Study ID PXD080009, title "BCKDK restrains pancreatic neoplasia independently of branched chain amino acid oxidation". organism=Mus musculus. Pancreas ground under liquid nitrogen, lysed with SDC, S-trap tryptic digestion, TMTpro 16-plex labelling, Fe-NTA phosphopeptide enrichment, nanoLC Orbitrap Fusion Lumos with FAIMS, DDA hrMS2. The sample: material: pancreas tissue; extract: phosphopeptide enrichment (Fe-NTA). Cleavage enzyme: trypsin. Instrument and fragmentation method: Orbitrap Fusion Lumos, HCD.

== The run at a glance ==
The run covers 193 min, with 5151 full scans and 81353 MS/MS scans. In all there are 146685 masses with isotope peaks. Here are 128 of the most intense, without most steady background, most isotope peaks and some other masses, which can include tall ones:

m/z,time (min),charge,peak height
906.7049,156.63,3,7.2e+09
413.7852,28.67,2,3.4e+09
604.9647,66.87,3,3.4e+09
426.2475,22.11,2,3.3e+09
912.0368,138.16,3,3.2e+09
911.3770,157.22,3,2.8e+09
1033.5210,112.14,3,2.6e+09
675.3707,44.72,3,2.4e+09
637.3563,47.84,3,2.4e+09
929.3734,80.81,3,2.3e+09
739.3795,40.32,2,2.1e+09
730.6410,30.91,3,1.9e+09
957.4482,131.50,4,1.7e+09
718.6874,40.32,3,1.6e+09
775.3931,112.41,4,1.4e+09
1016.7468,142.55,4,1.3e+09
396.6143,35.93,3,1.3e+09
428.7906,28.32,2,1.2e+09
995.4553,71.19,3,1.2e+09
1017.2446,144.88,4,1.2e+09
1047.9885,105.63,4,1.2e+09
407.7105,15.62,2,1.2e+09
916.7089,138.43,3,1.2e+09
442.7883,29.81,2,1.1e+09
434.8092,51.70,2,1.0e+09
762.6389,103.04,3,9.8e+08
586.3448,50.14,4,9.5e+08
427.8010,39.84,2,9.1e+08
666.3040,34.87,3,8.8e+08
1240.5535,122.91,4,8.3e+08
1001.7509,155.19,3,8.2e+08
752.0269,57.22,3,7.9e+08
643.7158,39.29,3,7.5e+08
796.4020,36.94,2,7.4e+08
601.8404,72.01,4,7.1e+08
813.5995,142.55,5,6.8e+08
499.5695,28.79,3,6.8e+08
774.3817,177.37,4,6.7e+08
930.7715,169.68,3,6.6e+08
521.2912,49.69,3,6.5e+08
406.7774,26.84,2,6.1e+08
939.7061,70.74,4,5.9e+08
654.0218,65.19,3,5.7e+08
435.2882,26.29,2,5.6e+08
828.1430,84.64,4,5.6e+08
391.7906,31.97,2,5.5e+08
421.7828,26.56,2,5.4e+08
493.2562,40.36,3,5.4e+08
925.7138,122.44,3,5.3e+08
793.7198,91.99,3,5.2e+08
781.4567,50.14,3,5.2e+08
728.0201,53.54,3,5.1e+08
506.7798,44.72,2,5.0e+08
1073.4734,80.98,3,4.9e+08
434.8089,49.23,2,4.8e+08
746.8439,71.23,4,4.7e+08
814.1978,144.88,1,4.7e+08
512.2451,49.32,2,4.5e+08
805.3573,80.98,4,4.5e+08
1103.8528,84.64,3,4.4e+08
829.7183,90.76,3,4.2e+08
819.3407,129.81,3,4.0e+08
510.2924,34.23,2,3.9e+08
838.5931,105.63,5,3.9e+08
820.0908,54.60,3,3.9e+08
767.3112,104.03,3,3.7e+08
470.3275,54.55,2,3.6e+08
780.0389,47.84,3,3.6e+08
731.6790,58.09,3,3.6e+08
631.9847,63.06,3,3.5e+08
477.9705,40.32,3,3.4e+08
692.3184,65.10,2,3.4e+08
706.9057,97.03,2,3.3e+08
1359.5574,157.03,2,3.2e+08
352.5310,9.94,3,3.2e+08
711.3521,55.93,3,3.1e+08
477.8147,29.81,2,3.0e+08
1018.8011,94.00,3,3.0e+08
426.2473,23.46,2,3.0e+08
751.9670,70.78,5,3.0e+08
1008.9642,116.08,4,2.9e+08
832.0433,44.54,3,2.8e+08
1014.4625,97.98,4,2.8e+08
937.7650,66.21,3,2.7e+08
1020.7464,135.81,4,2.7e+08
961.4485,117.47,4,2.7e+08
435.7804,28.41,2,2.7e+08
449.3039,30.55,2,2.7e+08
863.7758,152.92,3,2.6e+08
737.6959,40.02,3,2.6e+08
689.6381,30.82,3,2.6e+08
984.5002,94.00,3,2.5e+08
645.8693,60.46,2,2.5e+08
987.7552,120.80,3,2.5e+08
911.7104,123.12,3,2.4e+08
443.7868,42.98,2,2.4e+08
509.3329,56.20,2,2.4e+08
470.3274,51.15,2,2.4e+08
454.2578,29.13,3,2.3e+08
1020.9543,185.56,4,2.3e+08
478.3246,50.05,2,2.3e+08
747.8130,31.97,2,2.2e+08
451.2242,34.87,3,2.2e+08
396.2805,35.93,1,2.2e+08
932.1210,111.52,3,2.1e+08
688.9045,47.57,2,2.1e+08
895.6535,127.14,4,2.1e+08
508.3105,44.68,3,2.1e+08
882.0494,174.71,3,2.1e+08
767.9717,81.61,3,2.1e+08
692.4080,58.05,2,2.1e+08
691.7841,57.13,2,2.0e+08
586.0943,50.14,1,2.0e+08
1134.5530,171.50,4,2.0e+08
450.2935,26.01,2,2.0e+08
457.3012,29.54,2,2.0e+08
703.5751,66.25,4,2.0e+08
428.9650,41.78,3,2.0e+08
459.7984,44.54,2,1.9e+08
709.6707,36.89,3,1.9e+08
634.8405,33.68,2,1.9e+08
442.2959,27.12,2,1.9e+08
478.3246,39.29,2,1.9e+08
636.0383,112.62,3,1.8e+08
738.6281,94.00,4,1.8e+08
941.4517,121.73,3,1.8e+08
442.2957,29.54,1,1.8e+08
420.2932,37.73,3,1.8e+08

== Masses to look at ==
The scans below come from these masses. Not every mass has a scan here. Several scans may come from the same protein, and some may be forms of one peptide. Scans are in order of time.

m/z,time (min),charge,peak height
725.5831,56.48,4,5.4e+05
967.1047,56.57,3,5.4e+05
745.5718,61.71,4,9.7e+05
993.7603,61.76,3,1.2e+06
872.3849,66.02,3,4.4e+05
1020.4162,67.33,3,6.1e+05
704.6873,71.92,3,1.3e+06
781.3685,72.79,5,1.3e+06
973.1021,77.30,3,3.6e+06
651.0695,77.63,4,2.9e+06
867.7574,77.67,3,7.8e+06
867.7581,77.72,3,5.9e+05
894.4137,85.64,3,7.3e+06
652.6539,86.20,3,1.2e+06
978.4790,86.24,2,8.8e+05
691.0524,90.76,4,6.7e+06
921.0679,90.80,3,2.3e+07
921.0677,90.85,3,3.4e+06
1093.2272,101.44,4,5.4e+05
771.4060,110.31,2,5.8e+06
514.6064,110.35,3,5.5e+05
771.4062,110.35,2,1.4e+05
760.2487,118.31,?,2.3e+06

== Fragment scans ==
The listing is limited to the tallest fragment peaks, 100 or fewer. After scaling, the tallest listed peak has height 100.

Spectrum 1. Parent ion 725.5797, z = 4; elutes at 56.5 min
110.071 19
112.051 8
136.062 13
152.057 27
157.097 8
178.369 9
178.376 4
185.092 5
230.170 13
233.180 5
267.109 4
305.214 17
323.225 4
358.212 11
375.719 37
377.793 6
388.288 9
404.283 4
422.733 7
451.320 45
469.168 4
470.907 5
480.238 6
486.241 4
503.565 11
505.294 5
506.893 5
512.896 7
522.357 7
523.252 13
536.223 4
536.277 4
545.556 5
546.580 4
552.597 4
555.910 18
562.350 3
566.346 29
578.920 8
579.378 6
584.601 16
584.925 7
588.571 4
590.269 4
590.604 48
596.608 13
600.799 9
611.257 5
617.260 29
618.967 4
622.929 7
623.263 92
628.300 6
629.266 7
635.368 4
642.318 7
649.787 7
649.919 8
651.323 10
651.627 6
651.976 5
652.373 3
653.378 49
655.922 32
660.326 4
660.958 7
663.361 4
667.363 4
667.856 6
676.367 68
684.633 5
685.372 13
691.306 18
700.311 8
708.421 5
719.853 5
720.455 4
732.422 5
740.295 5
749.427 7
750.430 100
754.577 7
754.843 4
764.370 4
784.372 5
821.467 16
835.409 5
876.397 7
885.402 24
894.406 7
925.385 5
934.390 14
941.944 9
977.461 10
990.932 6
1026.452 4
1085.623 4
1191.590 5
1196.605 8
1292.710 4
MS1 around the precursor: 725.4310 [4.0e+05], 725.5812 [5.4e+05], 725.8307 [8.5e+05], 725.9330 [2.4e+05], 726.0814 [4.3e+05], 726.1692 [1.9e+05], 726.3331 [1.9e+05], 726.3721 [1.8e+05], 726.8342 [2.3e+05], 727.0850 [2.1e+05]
Assignments: imm H (110.071); tag ion (305.214); b4-H3PO4++ (358.212); y4++ (375.719); b5-H3PO4++ (422.733); y1 (451.320); int(HESD) (469.168); b11+++ (545.556); y2 (566.346); b12+++ (588.571); y3-H2O (635.368); b9-H3PO4++ (649.787); y3 (653.378); b14+++ (655.922); b10-H3PO4++ (700.311); y4-H2O (732.422); b10-H2O++ (740.295); y4 (750.430); y5 (821.467); b14-H3PO4++ (934.390); b15-H3PO4++ (990.932); b6-NH3 (1026.452)
Proposed sequence: (+304.21)-QRGS(+79.97)ETGS(+79.97)ETHESDLAPSDK(+304.21)
Estimated confidence: 50%
Could also be: (+304.21)-QRGS(+79.97)ET(+79.97)GSETHESDLAPSDK(+304.21) - 40%
Too few site-determining ions to place the modification firmly.
Likely interfering peptide: (+304.21)-ESGEGAEAEGATAEGAK(+304.21) [z=3] - y2 (522.357); y3 (579.378); y4 (708.421); b5 (764.370); b6 (835.409)

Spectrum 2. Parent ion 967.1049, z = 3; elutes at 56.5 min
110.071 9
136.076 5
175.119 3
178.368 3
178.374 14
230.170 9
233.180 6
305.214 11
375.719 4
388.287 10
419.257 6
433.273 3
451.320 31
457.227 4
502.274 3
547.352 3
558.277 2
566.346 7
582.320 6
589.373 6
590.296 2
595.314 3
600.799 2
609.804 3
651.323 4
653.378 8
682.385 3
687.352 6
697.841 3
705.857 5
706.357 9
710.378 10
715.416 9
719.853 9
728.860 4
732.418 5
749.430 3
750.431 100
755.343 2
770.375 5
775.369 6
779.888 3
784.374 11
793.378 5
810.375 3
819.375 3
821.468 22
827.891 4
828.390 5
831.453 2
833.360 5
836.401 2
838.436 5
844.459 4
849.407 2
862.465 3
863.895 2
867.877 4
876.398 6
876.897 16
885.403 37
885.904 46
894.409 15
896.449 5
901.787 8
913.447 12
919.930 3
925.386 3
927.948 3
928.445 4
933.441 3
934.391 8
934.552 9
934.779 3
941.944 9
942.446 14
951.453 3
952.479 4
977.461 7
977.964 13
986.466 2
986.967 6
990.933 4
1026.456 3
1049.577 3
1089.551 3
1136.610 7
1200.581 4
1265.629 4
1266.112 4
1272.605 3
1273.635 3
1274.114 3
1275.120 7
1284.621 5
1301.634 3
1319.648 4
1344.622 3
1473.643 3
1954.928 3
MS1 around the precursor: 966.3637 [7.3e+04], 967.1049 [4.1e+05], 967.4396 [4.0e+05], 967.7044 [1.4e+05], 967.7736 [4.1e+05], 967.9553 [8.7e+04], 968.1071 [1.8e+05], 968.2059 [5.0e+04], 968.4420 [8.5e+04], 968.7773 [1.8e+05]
Assignments: imm H (110.071); tag ion (305.214); y4++ (375.719); b1 (433.273); y1 (451.320); y2 (566.346); b2 (589.373); b9-H3PO4++ (609.804); y3 (653.378); b4-H3PO4 (715.416); b11-H3PO4++ (728.860); y4-H2O (732.418); y4 (750.431); b12-H3PO4++ (793.378); y5 (821.468); b12-H2O++ (833.360); b5-H3PO4 (844.459); b14-H3PO4++ (934.391); y6 (934.552); b15-H3PO4++ (990.933); b6-NH3 (1026.456); y7 (1049.577); b8-H3PO4 (1089.551); b10-H3PO4 (1319.648)
Proposed sequence: (+304.21)-QRGS(+79.97)ETGSETHES(+79.97)DLAPSDK(+304.21)
Estimated confidence: 40%
Could also be: (+304.21)-QRGSETGS(+79.97)ETHES(+79.97)DLAPSDK(+304.21) - 25%; (+304.21)-QRGSET(+79.97)GSETHES(+79.97)DLAPSDK(+304.21) - 20%
Too few site-determining ions to place the modification firmly.

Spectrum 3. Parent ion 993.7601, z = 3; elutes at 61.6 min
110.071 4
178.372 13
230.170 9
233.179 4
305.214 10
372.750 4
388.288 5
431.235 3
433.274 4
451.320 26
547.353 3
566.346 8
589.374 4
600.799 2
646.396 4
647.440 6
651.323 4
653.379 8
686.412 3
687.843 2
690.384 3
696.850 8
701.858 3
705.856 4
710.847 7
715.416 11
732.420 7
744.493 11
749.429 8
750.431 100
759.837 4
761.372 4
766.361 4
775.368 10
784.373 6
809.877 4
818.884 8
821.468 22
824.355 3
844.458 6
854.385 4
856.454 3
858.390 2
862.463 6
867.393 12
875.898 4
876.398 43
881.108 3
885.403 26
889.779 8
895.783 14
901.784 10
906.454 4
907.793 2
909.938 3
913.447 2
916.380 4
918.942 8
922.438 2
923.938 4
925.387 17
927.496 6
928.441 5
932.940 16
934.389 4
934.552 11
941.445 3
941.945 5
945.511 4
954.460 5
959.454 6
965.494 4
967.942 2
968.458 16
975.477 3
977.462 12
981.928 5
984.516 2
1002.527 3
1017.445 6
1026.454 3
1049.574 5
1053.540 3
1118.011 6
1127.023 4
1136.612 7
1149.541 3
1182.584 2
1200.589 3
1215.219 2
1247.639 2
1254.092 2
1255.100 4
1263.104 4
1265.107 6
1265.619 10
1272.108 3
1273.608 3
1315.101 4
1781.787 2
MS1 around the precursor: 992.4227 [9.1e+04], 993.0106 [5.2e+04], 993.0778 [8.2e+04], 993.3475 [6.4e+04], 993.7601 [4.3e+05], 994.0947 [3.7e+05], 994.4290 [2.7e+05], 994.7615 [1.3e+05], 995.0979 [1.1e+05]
Assignments: imm H (110.071); tag ion (305.214); b1 (433.274); y1 (451.320); y2 (566.346); b2 (589.374); b3 (646.396); y3 (653.379); y10++ (701.858); b4-H3PO4 (715.416); y4-H2O (732.420); y4 (750.431); y5 (821.468); b5-H3PO4 (844.458); y6 (934.552); b6-H3PO4 (945.511); b7-H3PO4 (1002.527); b6-NH3 (1026.454); y7 (1049.574); y8 (1136.612); y9-H2O (1247.639); y13-H3PO4 (1781.787)
Proposed sequence: (+304.21)-QRGS(+79.97)ETGS(+79.97)ET(+79.97)HESDLAPSDK(+304.21)
Estimated confidence: 65%
Could also be: (+304.21)-QRGSET(+79.97)GS(+79.97)ET(+79.97)HESDLAPSDK(+304.21) - 30%
Too few site-determining ions to place the modification firmly.

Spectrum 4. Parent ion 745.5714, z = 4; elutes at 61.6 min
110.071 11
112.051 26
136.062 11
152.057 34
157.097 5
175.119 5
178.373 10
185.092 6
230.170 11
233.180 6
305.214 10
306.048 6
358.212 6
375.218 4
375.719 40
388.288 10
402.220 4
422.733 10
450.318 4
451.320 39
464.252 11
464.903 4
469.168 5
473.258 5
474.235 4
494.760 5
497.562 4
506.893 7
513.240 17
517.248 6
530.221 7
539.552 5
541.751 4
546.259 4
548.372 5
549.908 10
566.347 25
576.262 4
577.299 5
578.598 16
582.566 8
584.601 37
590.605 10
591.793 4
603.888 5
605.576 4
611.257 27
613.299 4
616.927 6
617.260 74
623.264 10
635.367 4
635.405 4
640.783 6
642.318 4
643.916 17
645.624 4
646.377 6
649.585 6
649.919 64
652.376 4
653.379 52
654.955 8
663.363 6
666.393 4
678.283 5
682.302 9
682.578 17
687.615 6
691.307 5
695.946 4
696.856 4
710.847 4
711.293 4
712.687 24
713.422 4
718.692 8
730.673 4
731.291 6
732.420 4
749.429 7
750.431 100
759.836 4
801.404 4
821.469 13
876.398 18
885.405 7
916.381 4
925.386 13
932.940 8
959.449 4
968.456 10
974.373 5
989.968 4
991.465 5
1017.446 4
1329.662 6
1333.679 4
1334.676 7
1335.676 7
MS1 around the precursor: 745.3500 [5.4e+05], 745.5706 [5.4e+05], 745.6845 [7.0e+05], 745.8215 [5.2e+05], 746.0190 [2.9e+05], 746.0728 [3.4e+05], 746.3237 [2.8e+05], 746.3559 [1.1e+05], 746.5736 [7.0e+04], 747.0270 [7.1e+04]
Assignments: imm H (110.071); tag ion (305.214); b4-H3PO4++ (358.212); y4++ (375.719); b5-H3PO4++ (422.733); y1 (451.320); int(HESD) (469.168); b6-H3PO4++ (513.240); b7-H3PO4++ (541.751); y2 (566.347); y3-H2O (635.367); y3 (653.379); b14+++ (682.578); y4-H2O (732.420); y4 (750.431); y5 (821.469); b14-H3PO4++ (974.373)
Proposed sequence: (+304.21)-QRGS(+79.97)ET(+79.97)GS(+79.97)ETHESDLAPSDK(+304.21)
Estimated confidence: 35%
Could also be: (+304.21)-QRGS(+79.97)ET(+79.97)GSET(+79.97)HESDLAPSDK(+304.21) - 35%; (+304.21)-QRGS(+79.97)ET(+79.97)GSETHES(+79.97)DLAPSDK(+304.21) - 15%
Too few site-determining ions to place the modification firmly.

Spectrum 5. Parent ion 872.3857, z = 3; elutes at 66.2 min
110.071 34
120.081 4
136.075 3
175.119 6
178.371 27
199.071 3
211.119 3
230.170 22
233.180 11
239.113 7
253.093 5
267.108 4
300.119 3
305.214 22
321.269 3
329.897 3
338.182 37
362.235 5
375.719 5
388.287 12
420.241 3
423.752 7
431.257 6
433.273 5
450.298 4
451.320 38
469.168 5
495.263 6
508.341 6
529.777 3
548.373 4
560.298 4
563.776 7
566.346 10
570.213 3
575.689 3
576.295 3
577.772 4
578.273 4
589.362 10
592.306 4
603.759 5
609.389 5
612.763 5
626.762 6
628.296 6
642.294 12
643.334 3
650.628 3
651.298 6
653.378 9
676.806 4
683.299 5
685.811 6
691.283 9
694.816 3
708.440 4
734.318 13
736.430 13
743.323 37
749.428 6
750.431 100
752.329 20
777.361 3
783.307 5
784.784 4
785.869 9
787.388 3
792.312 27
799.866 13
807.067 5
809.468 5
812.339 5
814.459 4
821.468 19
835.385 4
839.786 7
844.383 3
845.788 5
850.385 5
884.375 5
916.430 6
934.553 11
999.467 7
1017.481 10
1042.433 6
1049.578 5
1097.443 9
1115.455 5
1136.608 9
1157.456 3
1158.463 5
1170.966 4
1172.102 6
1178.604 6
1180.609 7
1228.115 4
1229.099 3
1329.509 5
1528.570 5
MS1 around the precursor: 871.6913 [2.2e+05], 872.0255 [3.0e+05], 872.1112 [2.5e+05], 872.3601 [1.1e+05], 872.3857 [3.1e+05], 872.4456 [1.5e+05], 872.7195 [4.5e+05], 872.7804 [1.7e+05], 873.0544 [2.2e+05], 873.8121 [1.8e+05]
Assignments: imm H (110.071); int(PSD) (300.119); tag ion (305.214); b1 (362.235); y4++ (375.719); b2-H3PO4 (431.257); y1 (451.320); int(HESD) (469.168); b3-H3PO4 (560.298); y2 (566.346); b9-H3PO4++ (626.762); y3 (653.378); b10-H3PO4++ (691.283); y4 (750.431); b12-H3PO4++ (792.312); y5 (821.468); b14-H3PO4++ (884.375); y6 (934.553); y7 (1049.578); b8-H3PO4 (1115.455); y8 (1136.608)
Proposed sequence: (+304.21)-GS(+79.97)ETGSET(+79.97)HESDLAPSDK(+304.21)
Estimated confidence: 35%
Could also be: (+304.21)-GS(+79.97)ETGS(+79.97)ETHESDLAPSDK(+304.21) - 30%; (+304.21)-GS(+79.97)ET(+79.97)GSETHESDLAPSDK(+304.21) - 20%; (+304.21)-GSET(+79.97)GSET(+79.97)HESDLAPSDK(+304.21) - 5%
Too few site-determining ions to place the modification firmly.

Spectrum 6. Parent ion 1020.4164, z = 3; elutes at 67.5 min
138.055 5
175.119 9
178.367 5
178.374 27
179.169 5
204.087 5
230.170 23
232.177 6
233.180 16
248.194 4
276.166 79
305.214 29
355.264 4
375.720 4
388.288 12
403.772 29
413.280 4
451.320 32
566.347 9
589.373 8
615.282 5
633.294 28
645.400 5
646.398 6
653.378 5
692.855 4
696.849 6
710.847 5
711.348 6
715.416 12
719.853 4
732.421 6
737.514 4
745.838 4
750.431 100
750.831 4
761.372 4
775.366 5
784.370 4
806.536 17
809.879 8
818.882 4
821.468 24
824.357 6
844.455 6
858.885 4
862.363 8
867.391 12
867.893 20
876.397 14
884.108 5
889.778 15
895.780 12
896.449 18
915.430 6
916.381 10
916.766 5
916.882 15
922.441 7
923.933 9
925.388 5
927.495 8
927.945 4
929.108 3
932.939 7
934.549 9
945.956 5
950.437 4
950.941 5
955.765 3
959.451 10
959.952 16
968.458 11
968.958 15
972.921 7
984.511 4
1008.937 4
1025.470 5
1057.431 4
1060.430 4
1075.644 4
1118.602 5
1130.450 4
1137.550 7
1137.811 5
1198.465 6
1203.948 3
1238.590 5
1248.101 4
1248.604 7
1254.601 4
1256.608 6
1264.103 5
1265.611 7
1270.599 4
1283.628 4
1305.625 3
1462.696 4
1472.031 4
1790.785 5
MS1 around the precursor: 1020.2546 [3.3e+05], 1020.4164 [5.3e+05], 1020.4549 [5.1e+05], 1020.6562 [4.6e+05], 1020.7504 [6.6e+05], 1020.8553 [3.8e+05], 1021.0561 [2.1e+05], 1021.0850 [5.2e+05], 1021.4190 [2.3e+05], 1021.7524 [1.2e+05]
Assignments: tag ion (305.214); y4++ (375.720); y1 (451.320); y2 (566.347); b2 (589.373); b3 (646.398); y3 (653.378); y10-H3PO4++ (692.855); b4-H3PO4 (715.416); y4-H2O (732.421); y4 (750.431); y5 (821.468); b5-H3PO4 (844.455); y6 (934.549); b6-H3PO4 (1025.470); y8-H3PO4 (1118.602); b18-H3PO4++ (1198.465)
Proposed sequence: (+304.21)-QRGS(+79.97)ET(+79.97)GS(+79.97)ETHES(+79.97)DLAPSDK(+304.21)
Estimated confidence: 50%
Could also be: (+304.21)-QRGS(+79.97)ET(+79.97)GSET(+79.97)HES(+79.97)DLAPSDK(+304.21) - 30%; (+304.21)-QRGS(+79.97)ETGS(+79.97)ET(+79.97)HES(+79.97)DLAPSDK(+304.21) - 20%
Too few site-determining ions to place the modification firmly.

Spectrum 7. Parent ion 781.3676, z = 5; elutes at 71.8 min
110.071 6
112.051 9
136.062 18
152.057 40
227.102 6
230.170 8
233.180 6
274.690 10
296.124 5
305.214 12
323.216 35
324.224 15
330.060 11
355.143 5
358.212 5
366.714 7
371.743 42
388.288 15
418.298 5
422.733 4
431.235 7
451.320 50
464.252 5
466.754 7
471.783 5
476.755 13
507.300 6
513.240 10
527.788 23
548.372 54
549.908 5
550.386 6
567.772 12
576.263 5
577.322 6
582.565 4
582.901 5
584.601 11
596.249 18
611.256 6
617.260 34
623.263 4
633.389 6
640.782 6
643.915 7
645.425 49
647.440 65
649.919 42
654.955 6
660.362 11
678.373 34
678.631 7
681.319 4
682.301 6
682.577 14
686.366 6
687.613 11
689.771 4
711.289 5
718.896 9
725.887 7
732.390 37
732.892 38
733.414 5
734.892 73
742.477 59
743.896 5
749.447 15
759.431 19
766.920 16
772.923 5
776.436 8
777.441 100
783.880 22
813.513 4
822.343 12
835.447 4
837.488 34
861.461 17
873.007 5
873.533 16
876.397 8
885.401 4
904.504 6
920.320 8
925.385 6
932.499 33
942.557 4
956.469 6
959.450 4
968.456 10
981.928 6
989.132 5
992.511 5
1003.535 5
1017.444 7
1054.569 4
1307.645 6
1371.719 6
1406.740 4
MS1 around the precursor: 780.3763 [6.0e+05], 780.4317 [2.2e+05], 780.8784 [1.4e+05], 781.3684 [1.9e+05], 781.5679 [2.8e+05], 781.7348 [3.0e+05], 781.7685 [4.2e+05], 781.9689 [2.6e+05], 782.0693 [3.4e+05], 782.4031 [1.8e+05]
Assignments: imm H (110.071); y2++ (274.690); tag ion (305.214); y3++ (323.216); b4-H3PO4++ (358.212); y4++ (371.743); b5-H3PO4++ (422.733); y1 (451.320); y6++ (471.783); b6-H3PO4++ (513.240); y2 (548.372); int(K(+304.21)EA) (633.389); y3 (645.425); b14+++ (682.577); b9-H3PO4++ (689.771); y4 (742.477); y5 (813.513); y10++ (837.488); int(PSDK(+304.21)E) (861.461); y11++ (873.007); int(PSDK(+304.21)EA) (932.499); y6 (942.557)
Proposed sequence: (+304.21)-QRGS(+79.97)ET(+79.97)GS(+79.97)ETHESDLAPSDK(+304.21)EAPPPK(+304.21)
Estimated confidence: 80%
Could also be: (+304.21)-QRGS(+79.97)ET(+79.97)GSET(+79.97)HESDLAPSDK(+304.21)EAPPPK(+304.21) - 10%
Too few site-determining ions to place the modification firmly.

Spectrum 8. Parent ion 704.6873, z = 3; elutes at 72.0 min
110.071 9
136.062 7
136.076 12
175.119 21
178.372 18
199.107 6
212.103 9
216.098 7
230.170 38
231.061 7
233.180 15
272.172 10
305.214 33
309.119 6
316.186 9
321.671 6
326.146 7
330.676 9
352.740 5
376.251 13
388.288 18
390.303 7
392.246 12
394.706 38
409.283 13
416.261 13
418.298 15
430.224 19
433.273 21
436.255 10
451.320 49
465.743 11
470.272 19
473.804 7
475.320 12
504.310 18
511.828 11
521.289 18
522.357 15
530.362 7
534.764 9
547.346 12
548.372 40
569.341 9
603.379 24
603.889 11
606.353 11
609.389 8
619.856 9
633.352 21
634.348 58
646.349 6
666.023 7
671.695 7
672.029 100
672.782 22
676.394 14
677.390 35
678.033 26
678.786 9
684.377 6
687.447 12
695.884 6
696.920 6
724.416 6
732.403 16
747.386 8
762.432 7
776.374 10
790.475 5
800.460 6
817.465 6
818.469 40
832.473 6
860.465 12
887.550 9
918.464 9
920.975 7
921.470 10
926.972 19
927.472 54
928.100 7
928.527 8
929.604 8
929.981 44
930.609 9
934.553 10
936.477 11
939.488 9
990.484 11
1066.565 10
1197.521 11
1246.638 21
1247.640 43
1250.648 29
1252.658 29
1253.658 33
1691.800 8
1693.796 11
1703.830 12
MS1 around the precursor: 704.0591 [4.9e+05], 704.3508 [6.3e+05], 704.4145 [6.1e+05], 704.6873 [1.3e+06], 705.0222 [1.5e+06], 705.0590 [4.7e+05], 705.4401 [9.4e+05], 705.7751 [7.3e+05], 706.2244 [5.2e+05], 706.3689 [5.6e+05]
Assignments: imm Y (136.076); y1 (175.119); tag ion (305.214); y3++ (352.740); b1 (392.246); y4++ (409.283); y5++ (473.804); b2 (521.289); y7++ (619.856); prec-H3PO4+++ (672.029); y8++ (684.377); y3-NH3 (687.447); b5-H3PO4 (776.374); b8-H3PO4 (1197.521)
Proposed sequence: (+304.21)-SEGS(+79.97)EYEEIPK(+304.21)R
Estimated confidence: 70%
Could also be: (+304.21)-SEGS(+79.97)EYEELPK(+304.21)R - 30%
These differ only by I and L, which have the same mass.

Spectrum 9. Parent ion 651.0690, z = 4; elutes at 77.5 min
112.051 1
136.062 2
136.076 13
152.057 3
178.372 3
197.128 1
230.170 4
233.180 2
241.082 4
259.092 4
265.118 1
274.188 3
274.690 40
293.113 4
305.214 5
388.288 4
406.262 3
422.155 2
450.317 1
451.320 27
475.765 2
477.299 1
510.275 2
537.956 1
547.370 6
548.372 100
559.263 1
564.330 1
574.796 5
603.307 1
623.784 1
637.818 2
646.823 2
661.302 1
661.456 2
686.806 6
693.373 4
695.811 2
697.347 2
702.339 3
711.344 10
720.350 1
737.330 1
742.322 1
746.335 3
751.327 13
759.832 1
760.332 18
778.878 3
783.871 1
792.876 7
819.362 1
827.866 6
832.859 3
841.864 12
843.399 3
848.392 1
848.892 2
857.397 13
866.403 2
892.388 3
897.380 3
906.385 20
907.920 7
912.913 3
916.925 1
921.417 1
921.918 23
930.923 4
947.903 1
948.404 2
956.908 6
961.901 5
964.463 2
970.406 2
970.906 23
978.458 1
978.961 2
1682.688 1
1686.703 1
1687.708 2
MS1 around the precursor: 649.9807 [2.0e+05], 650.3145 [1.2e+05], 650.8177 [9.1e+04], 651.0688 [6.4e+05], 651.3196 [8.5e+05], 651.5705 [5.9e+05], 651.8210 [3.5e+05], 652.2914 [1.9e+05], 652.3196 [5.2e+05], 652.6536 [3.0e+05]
Assignments: imm Y (136.076); int(EE-H2O) (241.082); int(EE) (259.092); int(EY-CO) (265.118); y2++ (274.690); int(EY) (293.113); tag ion (305.214); b1 (406.262); int(EYE) (422.155); y1 (451.320); b6++ (475.765); b2 (477.299); b7-H3PO4++ (510.275); y2 (548.372); b7++ (559.263); b3 (564.330); b8-H3PO4++ (574.796); b9-H3PO4++ (603.307); b8++ (623.784); y3 (661.456); b10-H2O++ (686.806); b4 (693.373); b10++ (695.811); b11-H3PO4++ (711.344); b11-H2O++ (751.327); b11++ (760.332); b12-H3PO4++ (792.876); b12-H2O++ (832.859); b12++ (841.864); b13-H3PO4++ (857.397); b13-H2O++ (897.380); b13++ (906.385); b14-H3PO4++ (921.918); b14-H2O++ (961.901); b14++ (970.906); b15-H3PO4++ (978.458); b15-H3PO4++ iso1 (978.961)
Proposed sequence: (+304.21)-TASETRS(+79.97)EGSEYEEIPK(+304.21)
Estimated confidence: 90%
Could also be: (+304.21)-TASET(+79.97)RSEGSEYEEIPK(+304.21) - 5%
Too few site-determining ions to place the modification firmly.

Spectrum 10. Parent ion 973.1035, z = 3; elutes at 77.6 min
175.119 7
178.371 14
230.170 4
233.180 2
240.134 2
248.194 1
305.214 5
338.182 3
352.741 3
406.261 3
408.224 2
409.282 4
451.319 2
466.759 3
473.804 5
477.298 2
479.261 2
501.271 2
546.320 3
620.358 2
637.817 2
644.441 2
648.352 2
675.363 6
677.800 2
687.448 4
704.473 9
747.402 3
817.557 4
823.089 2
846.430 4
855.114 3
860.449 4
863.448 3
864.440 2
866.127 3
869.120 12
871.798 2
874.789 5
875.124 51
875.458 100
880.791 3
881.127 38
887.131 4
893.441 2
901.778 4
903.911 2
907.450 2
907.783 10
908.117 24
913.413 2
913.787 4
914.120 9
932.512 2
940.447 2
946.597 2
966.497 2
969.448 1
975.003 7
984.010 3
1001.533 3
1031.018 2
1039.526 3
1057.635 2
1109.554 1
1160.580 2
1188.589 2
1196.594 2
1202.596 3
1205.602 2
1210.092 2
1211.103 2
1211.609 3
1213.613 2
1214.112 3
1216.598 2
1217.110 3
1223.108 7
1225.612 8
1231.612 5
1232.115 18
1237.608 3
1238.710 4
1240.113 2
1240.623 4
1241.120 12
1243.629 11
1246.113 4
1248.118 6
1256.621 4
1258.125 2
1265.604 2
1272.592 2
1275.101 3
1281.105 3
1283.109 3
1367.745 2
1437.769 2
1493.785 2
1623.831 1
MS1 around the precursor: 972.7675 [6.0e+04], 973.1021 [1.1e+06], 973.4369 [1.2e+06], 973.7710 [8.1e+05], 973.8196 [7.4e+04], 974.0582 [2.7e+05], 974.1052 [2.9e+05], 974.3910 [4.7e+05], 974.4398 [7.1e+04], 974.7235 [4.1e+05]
Assignments: y1 (175.119); tag ion (305.214); y3++ (352.741); b1 (406.261); y4++ (409.282); b6-H3PO4++ (466.759); y5++ (473.804); b2 (477.298); b3-H3PO4 (546.320); b4-H3PO4 (675.363); y3-NH3 (687.448); y3 (704.473); y10-H3PO4++ (747.402); y4 (817.557); b6-H3PO4 (932.512); prec-H3PO4+++ (940.447); y5 (946.597); y6-H2O (1057.635); y7 (1238.710); y8 (1367.745); y10-H3PO4 (1493.785)
Proposed sequence: (+304.21)-TAS(+79.97)ETRS(+79.97)EGS(+79.97)EYEEIPK(+304.21)R
Estimated confidence: 80%
Could also be: (+304.21)-TASET(+79.97)RS(+79.97)EGS(+79.97)EYEEIPK(+304.21)R - 10%
Too few site-determining ions to place the modification firmly.

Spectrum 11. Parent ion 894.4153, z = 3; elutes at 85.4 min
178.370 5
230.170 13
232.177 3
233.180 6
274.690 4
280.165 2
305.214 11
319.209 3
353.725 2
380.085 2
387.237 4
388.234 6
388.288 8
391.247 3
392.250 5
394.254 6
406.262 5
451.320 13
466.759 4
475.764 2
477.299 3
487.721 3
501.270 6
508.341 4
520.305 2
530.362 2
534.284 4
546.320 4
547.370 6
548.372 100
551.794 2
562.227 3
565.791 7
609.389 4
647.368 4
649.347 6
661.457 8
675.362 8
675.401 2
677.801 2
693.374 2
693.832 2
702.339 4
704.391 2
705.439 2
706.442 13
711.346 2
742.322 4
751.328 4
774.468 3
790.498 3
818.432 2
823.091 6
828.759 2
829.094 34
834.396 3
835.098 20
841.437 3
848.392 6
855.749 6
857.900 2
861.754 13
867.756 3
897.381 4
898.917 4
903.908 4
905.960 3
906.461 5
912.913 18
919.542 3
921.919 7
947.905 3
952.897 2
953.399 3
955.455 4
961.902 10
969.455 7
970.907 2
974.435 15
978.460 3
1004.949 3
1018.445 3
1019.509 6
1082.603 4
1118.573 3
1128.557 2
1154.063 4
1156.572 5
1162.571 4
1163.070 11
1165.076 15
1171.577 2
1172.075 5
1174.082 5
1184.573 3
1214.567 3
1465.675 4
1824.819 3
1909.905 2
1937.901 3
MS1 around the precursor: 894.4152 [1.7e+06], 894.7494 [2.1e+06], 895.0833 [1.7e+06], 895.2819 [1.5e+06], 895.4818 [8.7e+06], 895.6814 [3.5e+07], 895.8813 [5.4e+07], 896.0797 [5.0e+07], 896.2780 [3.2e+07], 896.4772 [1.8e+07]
Assignments: y2++ (274.690); tag ion (305.214); y4-NH3++ (387.237); b1 (406.262); y1 (451.320); b6-H3PO4++ (466.759); b2 (477.299); y2-H2O (530.362); b3-H3PO4 (546.320); y2 (548.372); y3 (661.457); b4-H3PO4 (675.362); b11-H3PO4++ (751.328); y4 (790.498); prec-H3PO4+++ (861.754); b13-H3PO4++ (897.381); y13-H3PO4++ (905.960); y13-H3PO4++ iso1 (906.461); y5 (919.542); b14-H3PO4++ (961.902); b15-H3PO4++ (1018.445); y6 (1082.603)
Proposed sequence: (+304.21)-TAS(+79.97)ETRSEGS(+79.97)EYEEIPK(+304.21)
Estimated confidence: 25%
Could also be: (+304.21)-TAS(+79.97)ETRS(+79.97)EGSEYEEIPK(+304.21) - 25%; (+304.21)-TASETRS(+79.97)EGS(+79.97)EYEEIPK(+304.21) - 15%; (+304.21)-TASET(+79.97)RSEGS(+79.97)EYEEIPK(+304.21) - 10%
Too few site-determining ions to place the modification firmly.

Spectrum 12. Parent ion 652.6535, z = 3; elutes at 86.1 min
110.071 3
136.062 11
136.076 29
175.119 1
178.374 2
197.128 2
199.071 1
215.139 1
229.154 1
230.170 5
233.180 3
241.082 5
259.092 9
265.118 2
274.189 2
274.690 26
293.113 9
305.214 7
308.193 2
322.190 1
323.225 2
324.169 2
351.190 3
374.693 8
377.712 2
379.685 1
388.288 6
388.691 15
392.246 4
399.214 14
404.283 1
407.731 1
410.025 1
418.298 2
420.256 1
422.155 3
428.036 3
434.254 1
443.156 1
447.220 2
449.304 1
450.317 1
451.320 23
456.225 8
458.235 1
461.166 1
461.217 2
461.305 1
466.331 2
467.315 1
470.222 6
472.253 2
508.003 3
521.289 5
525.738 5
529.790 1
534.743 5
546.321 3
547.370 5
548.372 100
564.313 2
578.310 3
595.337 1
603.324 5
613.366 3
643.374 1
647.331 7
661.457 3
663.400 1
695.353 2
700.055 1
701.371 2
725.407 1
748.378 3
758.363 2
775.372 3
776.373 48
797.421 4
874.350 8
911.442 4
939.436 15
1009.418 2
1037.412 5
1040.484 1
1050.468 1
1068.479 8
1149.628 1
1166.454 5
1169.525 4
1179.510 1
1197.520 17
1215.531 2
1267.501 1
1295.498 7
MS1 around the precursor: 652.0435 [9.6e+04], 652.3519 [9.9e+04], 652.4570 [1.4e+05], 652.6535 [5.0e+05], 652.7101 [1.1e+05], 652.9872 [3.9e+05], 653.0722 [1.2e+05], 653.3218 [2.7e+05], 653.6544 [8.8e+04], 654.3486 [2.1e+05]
Compared with scan 9, the neutral mass is about 645.31 Da lighter. Shared peaks include that scan's y1, y2, y2++ and y3.
Assignments: imm Y (136.076); int(EE-H2O) (241.082); int(EE) (259.092); int(EY-CO) (265.118); y2++ (274.690); int(EY) (293.113); tag ion (305.214); b1 (392.246); int(EYE) (422.155); y1 (451.320); b2 (521.289); y2 (548.372); b3 (578.310); b4-H3PO4 (647.331); y3 (661.457); b5-H3PO4 (776.373); b5 (874.350); b6-H3PO4 (939.436); a6 (1009.418); b6 (1037.412); b7-H3PO4 (1068.479); b7 (1166.454); b8-H3PO4 (1197.520); a8 (1267.501); b8 (1295.498)
Proposed sequence: (+304.21)-SEGS(+79.97)EYEEIPK(+304.21)
Estimated confidence: 70%
Could also be: (+304.21)-SEGS(+79.97)EYEELPK(+304.21) - 30%
These differ only by I and L, which have the same mass.

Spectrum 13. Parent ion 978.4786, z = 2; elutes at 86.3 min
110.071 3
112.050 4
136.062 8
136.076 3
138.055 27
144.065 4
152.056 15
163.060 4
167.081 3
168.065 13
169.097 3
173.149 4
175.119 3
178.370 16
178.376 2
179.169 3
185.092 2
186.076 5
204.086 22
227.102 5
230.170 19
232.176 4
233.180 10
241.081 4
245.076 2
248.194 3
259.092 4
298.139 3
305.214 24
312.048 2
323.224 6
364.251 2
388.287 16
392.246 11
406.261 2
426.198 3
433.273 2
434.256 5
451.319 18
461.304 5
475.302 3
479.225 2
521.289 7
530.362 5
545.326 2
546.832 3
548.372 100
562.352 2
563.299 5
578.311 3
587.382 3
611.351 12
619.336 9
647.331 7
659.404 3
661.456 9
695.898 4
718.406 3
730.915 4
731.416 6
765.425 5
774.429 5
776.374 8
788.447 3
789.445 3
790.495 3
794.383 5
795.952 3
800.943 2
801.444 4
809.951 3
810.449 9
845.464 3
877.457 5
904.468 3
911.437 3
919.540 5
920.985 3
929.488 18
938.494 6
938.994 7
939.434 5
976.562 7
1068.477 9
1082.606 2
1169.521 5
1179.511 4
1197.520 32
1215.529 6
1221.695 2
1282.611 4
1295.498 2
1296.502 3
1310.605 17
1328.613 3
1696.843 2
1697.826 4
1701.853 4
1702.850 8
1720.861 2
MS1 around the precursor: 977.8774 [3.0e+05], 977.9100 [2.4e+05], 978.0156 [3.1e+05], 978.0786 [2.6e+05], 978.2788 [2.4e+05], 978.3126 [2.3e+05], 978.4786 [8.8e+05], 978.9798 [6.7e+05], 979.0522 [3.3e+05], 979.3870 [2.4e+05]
Relative to scan 9, the neutral mass is about 645.30 Da lighter. Shared peaks include that scan's y1, y2 and y3.
Assignments: imm Y (136.076); tag ion (305.214); a1 (364.251); b1 (392.246); y1 (451.319); b2 (521.289); y2-H2O (530.362); y2 (548.372); b3 (578.311); b4-H3PO4 (647.331); y3 (661.456); b5-H3PO4 (776.374); y4 (790.495); y5 (919.540); prec-H3PO4++ (929.488); b6-H3PO4 (939.434); b7-H3PO4 (1068.477); y6 (1082.606); b8-H3PO4 (1197.520); b8 (1295.498); b8 iso1 (1296.502); b9-H3PO4 (1310.605)
Proposed sequence: (+304.21)-SEGS(+79.97)EYEEIPK(+304.21)
Estimated confidence: 99%

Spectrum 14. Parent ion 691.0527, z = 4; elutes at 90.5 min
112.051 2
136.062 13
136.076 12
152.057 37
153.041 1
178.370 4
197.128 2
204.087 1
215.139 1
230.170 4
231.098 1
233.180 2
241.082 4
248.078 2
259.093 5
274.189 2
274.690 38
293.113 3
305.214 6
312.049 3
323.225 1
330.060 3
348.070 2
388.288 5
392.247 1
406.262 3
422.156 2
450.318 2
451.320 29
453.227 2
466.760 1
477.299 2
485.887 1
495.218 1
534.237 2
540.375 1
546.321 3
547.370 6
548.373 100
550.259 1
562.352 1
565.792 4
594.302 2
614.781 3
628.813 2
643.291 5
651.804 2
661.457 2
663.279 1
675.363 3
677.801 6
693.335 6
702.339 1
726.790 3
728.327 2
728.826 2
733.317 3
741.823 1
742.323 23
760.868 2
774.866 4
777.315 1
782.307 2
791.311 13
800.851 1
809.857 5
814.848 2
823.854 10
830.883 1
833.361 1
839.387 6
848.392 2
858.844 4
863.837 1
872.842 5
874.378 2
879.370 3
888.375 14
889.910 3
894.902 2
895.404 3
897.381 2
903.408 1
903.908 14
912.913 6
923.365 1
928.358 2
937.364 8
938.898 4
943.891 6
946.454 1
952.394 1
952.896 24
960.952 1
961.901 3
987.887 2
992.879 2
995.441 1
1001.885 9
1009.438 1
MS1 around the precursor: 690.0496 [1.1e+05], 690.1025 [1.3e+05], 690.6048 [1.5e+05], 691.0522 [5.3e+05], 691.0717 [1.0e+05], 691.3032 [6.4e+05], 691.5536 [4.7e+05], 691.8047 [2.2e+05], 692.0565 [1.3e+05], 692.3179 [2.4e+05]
Compared with scan 9, this peptide measures about 159.93 Da heavier. The peaks in common include that scan's b1, b2, y1, y2, y2++ and y3.
Assignments: imm Y (136.076); int(ET) (231.098); int(EE-H2O) (241.082); int(EE) (259.093); y2++ (274.690); int(EY) (293.113); tag ion (305.214); b1 (406.262); int(EYE) (422.156); y1 (451.320); b6-H3PO4++ (466.760); b2 (477.299); b3-H3PO4 (546.321); y2 (548.373); b7-H3PO4++ (550.259); b8-H3PO4++ (614.781); b9-H3PO4++ (643.291); y3 (661.457); b4-H3PO4 (675.363); b10-H3PO4++ (726.790); b11-H3PO4++ (791.311); b12-H3PO4++ (872.842); b13-H3PO4++ (937.364); b14-H3PO4++ (1001.885)
Proposed sequence: (+304.21)-TAS(+79.97)ETRS(+79.97)EGS(+79.97)EYEEIPK(+304.21)
Estimated confidence: 85%
Could also be: (+304.21)-TASET(+79.97)RS(+79.97)EGS(+79.97)EYEEIPK(+304.21) - 10%
Too few site-determining ions to place the modification firmly.

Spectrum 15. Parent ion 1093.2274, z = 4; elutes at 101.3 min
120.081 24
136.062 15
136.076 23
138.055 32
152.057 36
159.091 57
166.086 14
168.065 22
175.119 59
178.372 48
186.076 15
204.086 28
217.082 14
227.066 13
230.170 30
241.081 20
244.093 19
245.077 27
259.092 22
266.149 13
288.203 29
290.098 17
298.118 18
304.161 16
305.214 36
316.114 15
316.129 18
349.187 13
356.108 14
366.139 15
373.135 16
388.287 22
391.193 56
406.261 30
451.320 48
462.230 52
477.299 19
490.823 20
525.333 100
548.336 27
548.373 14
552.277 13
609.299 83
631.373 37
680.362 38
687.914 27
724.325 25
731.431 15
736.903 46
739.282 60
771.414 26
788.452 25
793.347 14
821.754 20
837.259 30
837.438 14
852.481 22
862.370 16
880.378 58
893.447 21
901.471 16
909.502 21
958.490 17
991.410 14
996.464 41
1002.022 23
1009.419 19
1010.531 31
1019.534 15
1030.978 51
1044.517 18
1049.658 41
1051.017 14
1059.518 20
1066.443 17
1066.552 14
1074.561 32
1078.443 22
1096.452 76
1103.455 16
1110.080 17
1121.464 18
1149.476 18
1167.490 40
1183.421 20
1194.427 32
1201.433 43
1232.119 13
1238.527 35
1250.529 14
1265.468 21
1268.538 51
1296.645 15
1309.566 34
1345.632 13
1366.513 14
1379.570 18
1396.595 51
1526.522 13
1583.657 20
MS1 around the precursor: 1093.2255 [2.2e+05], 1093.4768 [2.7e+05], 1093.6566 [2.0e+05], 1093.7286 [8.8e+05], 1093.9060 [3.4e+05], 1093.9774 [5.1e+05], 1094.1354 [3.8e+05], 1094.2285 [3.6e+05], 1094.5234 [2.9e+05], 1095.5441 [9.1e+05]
Assignments: imm F (120.081); imm W (159.091); y1 (175.119); int(SE) (217.082); int(EE-H2O) (241.081); int(DQ) (244.093); int(EE) (259.092); int(EW-H2O) (298.118); y2 (304.161); tag ion (305.214); int(EW) (316.129); int(NEE) (373.135); y3 (391.193); b1 (406.261); y4 (462.230); b2 (477.299); b4++ (490.823); b5-H3PO4++ (525.333); b3 (548.336); y5 (609.299); b7-H3PO4++ (631.373); b7++ (680.362); b8-H3PO4++ (687.914); y6 (724.325); b9-H3PO4++ (731.431); b8++ (736.903); y13-H2O++ (739.282); b9-H2O++ (771.414); b10-H3PO4++ (788.452); y7-H3PO4 (793.347); b10++ (837.438); b11-H3PO4++ (852.481); y8-H3PO4 (880.378); b11++ (901.471); b12-H3PO4++ (909.502); b12++ (958.490); y9-H3PO4 (1009.419); b14-H3PO4++ (1010.531); b5-H3PO4 (1049.658); b14-NH3++ (1051.017); b14++ (1059.518); b15-H3PO4++ (1074.561); y10-H3PO4 (1096.452); b16-H3PO4++ (1110.080); y11-H3PO4 (1167.490); y10 (1194.427); y11 (1265.468); y12-H3PO4 (1268.538); y12 (1366.513); y14-H3PO4 (1583.657)
Proposed sequence: (+304.21)-TAAK(+304.21)S(+79.97)PDLSNQNSDQANEEWETASESS(+79.97)DFASER
Estimated confidence: 90%
Could also be: (+304.21)-TAAK(+304.21)S(+79.97)PDLSNQNSDQANEEWETASES(+79.97)SDFASER - 5%
Too few site-determining ions to place the modification firmly.

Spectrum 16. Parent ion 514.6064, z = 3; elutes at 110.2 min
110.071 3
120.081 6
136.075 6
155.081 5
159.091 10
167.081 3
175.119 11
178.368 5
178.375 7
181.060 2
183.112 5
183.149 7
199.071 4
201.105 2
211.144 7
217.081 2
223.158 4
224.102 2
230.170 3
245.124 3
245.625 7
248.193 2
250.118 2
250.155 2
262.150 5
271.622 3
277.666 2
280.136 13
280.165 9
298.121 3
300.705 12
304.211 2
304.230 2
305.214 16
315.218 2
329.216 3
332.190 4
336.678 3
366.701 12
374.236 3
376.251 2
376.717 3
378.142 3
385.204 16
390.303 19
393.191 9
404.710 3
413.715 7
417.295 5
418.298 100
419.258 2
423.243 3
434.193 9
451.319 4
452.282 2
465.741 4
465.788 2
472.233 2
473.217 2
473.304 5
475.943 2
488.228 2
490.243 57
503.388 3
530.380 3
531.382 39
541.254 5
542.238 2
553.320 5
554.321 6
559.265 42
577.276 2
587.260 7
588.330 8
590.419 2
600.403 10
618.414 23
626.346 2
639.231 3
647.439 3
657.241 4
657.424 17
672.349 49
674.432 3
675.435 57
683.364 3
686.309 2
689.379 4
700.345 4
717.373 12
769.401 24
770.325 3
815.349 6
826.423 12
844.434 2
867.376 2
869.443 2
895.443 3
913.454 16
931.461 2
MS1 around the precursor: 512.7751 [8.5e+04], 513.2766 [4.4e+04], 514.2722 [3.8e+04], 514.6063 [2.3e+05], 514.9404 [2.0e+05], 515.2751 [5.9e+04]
Assignments: int(GP) (155.081); y1 (175.119); int(PL-CO) (183.149); int(PL) (211.144); y2-NH3 (245.124); y4++ (245.625); y2 (262.150); y5-H3PO4++ (280.136); tag ion (305.214); y6-H3PO4++ (336.678); int(PLS(+79.97)) (378.142); y7-H3PO4++ (385.204); a1 (390.303); y3 (393.191); y8-H3PO4++ (413.715); b1 (418.298); y7++ (434.193); y4-H2O (472.233); y4-NH3 (473.217); y4 (490.243); a2 (503.388); b2 (531.382); y5-H3PO4 (559.265); a3 (590.419); b3-H2O (600.403); b3 (618.414); y5-H2O (639.231); a4 (647.439); y5 (657.241); b4-H2O (657.424); y6-H3PO4 (672.349); b4 (675.435); y7-H3PO4 (769.401); y6 (770.325); y8-H3PO4 (826.423); y7 (867.376); y9-H3PO4 (913.454)
Proposed sequence: (+304.21)-LISGPLS(+79.97)PMSR
Estimated confidence: 99%

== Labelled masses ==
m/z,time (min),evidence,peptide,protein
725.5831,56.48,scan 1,(+304.21)-QRGS(+79.97)ETGS(+79.97)ETHESDLAPSDK(+304.21) (site uncertain),Prrc2a
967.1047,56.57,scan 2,(+304.21)-QRGS(+79.97)ETGSETHES(+79.97)DLAPSDK(+304.21) (site uncertain),Prrc2a
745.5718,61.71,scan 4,(+304.21)-QRGS(+79.97)ET(+79.97)GS(+79.97)ETHESDLAPSDK(+304.21) (site uncertain),Prrc2a
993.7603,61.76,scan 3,(+304.21)-QRGS(+79.97)ETGS(+79.97)ET(+79.97)HESDLAPSDK(+304.21) (site uncertain),Prrc2a
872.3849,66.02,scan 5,(+304.21)-GS(+79.97)ETGSET(+79.97)HESDLAPSDK(+304.21) (site uncertain),Prrc2a
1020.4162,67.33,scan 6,(+304.21)-QRGS(+79.97)ET(+79.97)GS(+79.97)ETHES(+79.97)DLAPSDK(+304.21) (site uncertain),Prrc2a
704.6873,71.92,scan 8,(+304.21)-SEGS(+79.97)EYEEIPK(+304.21)R (I or L uncertain),Prrc2a
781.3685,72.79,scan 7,(+304.21)-QRGS(+79.97)ET(+79.97)GS(+79.97)ETHESDLAPSDK(+304.21)EAPPPK(+304.21) (site uncertain),Prrc2a
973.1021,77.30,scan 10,(+304.21)-TAS(+79.97)ETRS(+79.97)EGS(+79.97)EYEEIPK(+304.21)R (site uncertain),Prrc2a
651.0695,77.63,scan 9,(+304.21)-TASETRS(+79.97)EGSEYEEIPK(+304.21) (site uncertain),Prrc2a
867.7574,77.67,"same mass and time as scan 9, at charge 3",(+304.21)-TASETRS(+79.97)EGSEYEEIPK(+304.21) (site uncertain),Prrc2a
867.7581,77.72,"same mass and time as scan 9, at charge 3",(+304.21)-TASETRS(+79.97)EGSEYEEIPK(+304.21) (site uncertain),Prrc2a
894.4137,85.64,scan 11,(+304.21)-TAS(+79.97)ETRSEGS(+79.97)EYEEIPK(+304.21) (only a guess),"Prrc2a, if the peptide is right"
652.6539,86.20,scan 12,(+304.21)-SEGS(+79.97)EYEEIPK(+304.21) (I or L uncertain),Prrc2a
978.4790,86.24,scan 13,(+304.21)-SEGS(+79.97)EYEEIPK(+304.21),Prrc2a
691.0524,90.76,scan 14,(+304.21)-TAS(+79.97)ETRS(+79.97)EGS(+79.97)EYEEIPK(+304.21) (site uncertain),Prrc2a
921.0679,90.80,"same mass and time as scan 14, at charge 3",(+304.21)-TAS(+79.97)ETRS(+79.97)EGS(+79.97)EYEEIPK(+304.21) (site uncertain),Prrc2a
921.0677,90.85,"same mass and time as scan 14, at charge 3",(+304.21)-TAS(+79.97)ETRS(+79.97)EGS(+79.97)EYEEIPK(+304.21) (site uncertain),Prrc2a
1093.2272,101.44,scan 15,(+304.21)-TAAK(+304.21)S(+79.97)PDLSNQNSDQANEEWETASESS(+79.97)DFASER (site uncertain),Prrc2a
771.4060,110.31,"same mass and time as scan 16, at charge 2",(+304.21)-LISGPLS(+79.97)PMSR,Prrc2a
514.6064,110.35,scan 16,(+304.21)-LISGPLS(+79.97)PMSR,Prrc2a
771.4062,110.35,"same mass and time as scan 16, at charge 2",(+304.21)-LISGPLS(+79.97)PMSR,Prrc2a
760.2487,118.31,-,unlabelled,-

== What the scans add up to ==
- Scans 1, 2, 3, 4, 5, 6, 7, 8, 9, 10, 12, 13, 14, 15 and 16: 9 peptides of Protein PRRC2A (Prrc2a, Q7TSC1). These scans cover residues 1081-1098, 1101-1126, 1211-1221 and 1298-1330 of its 2158 residues. Scan 11 may belong here too.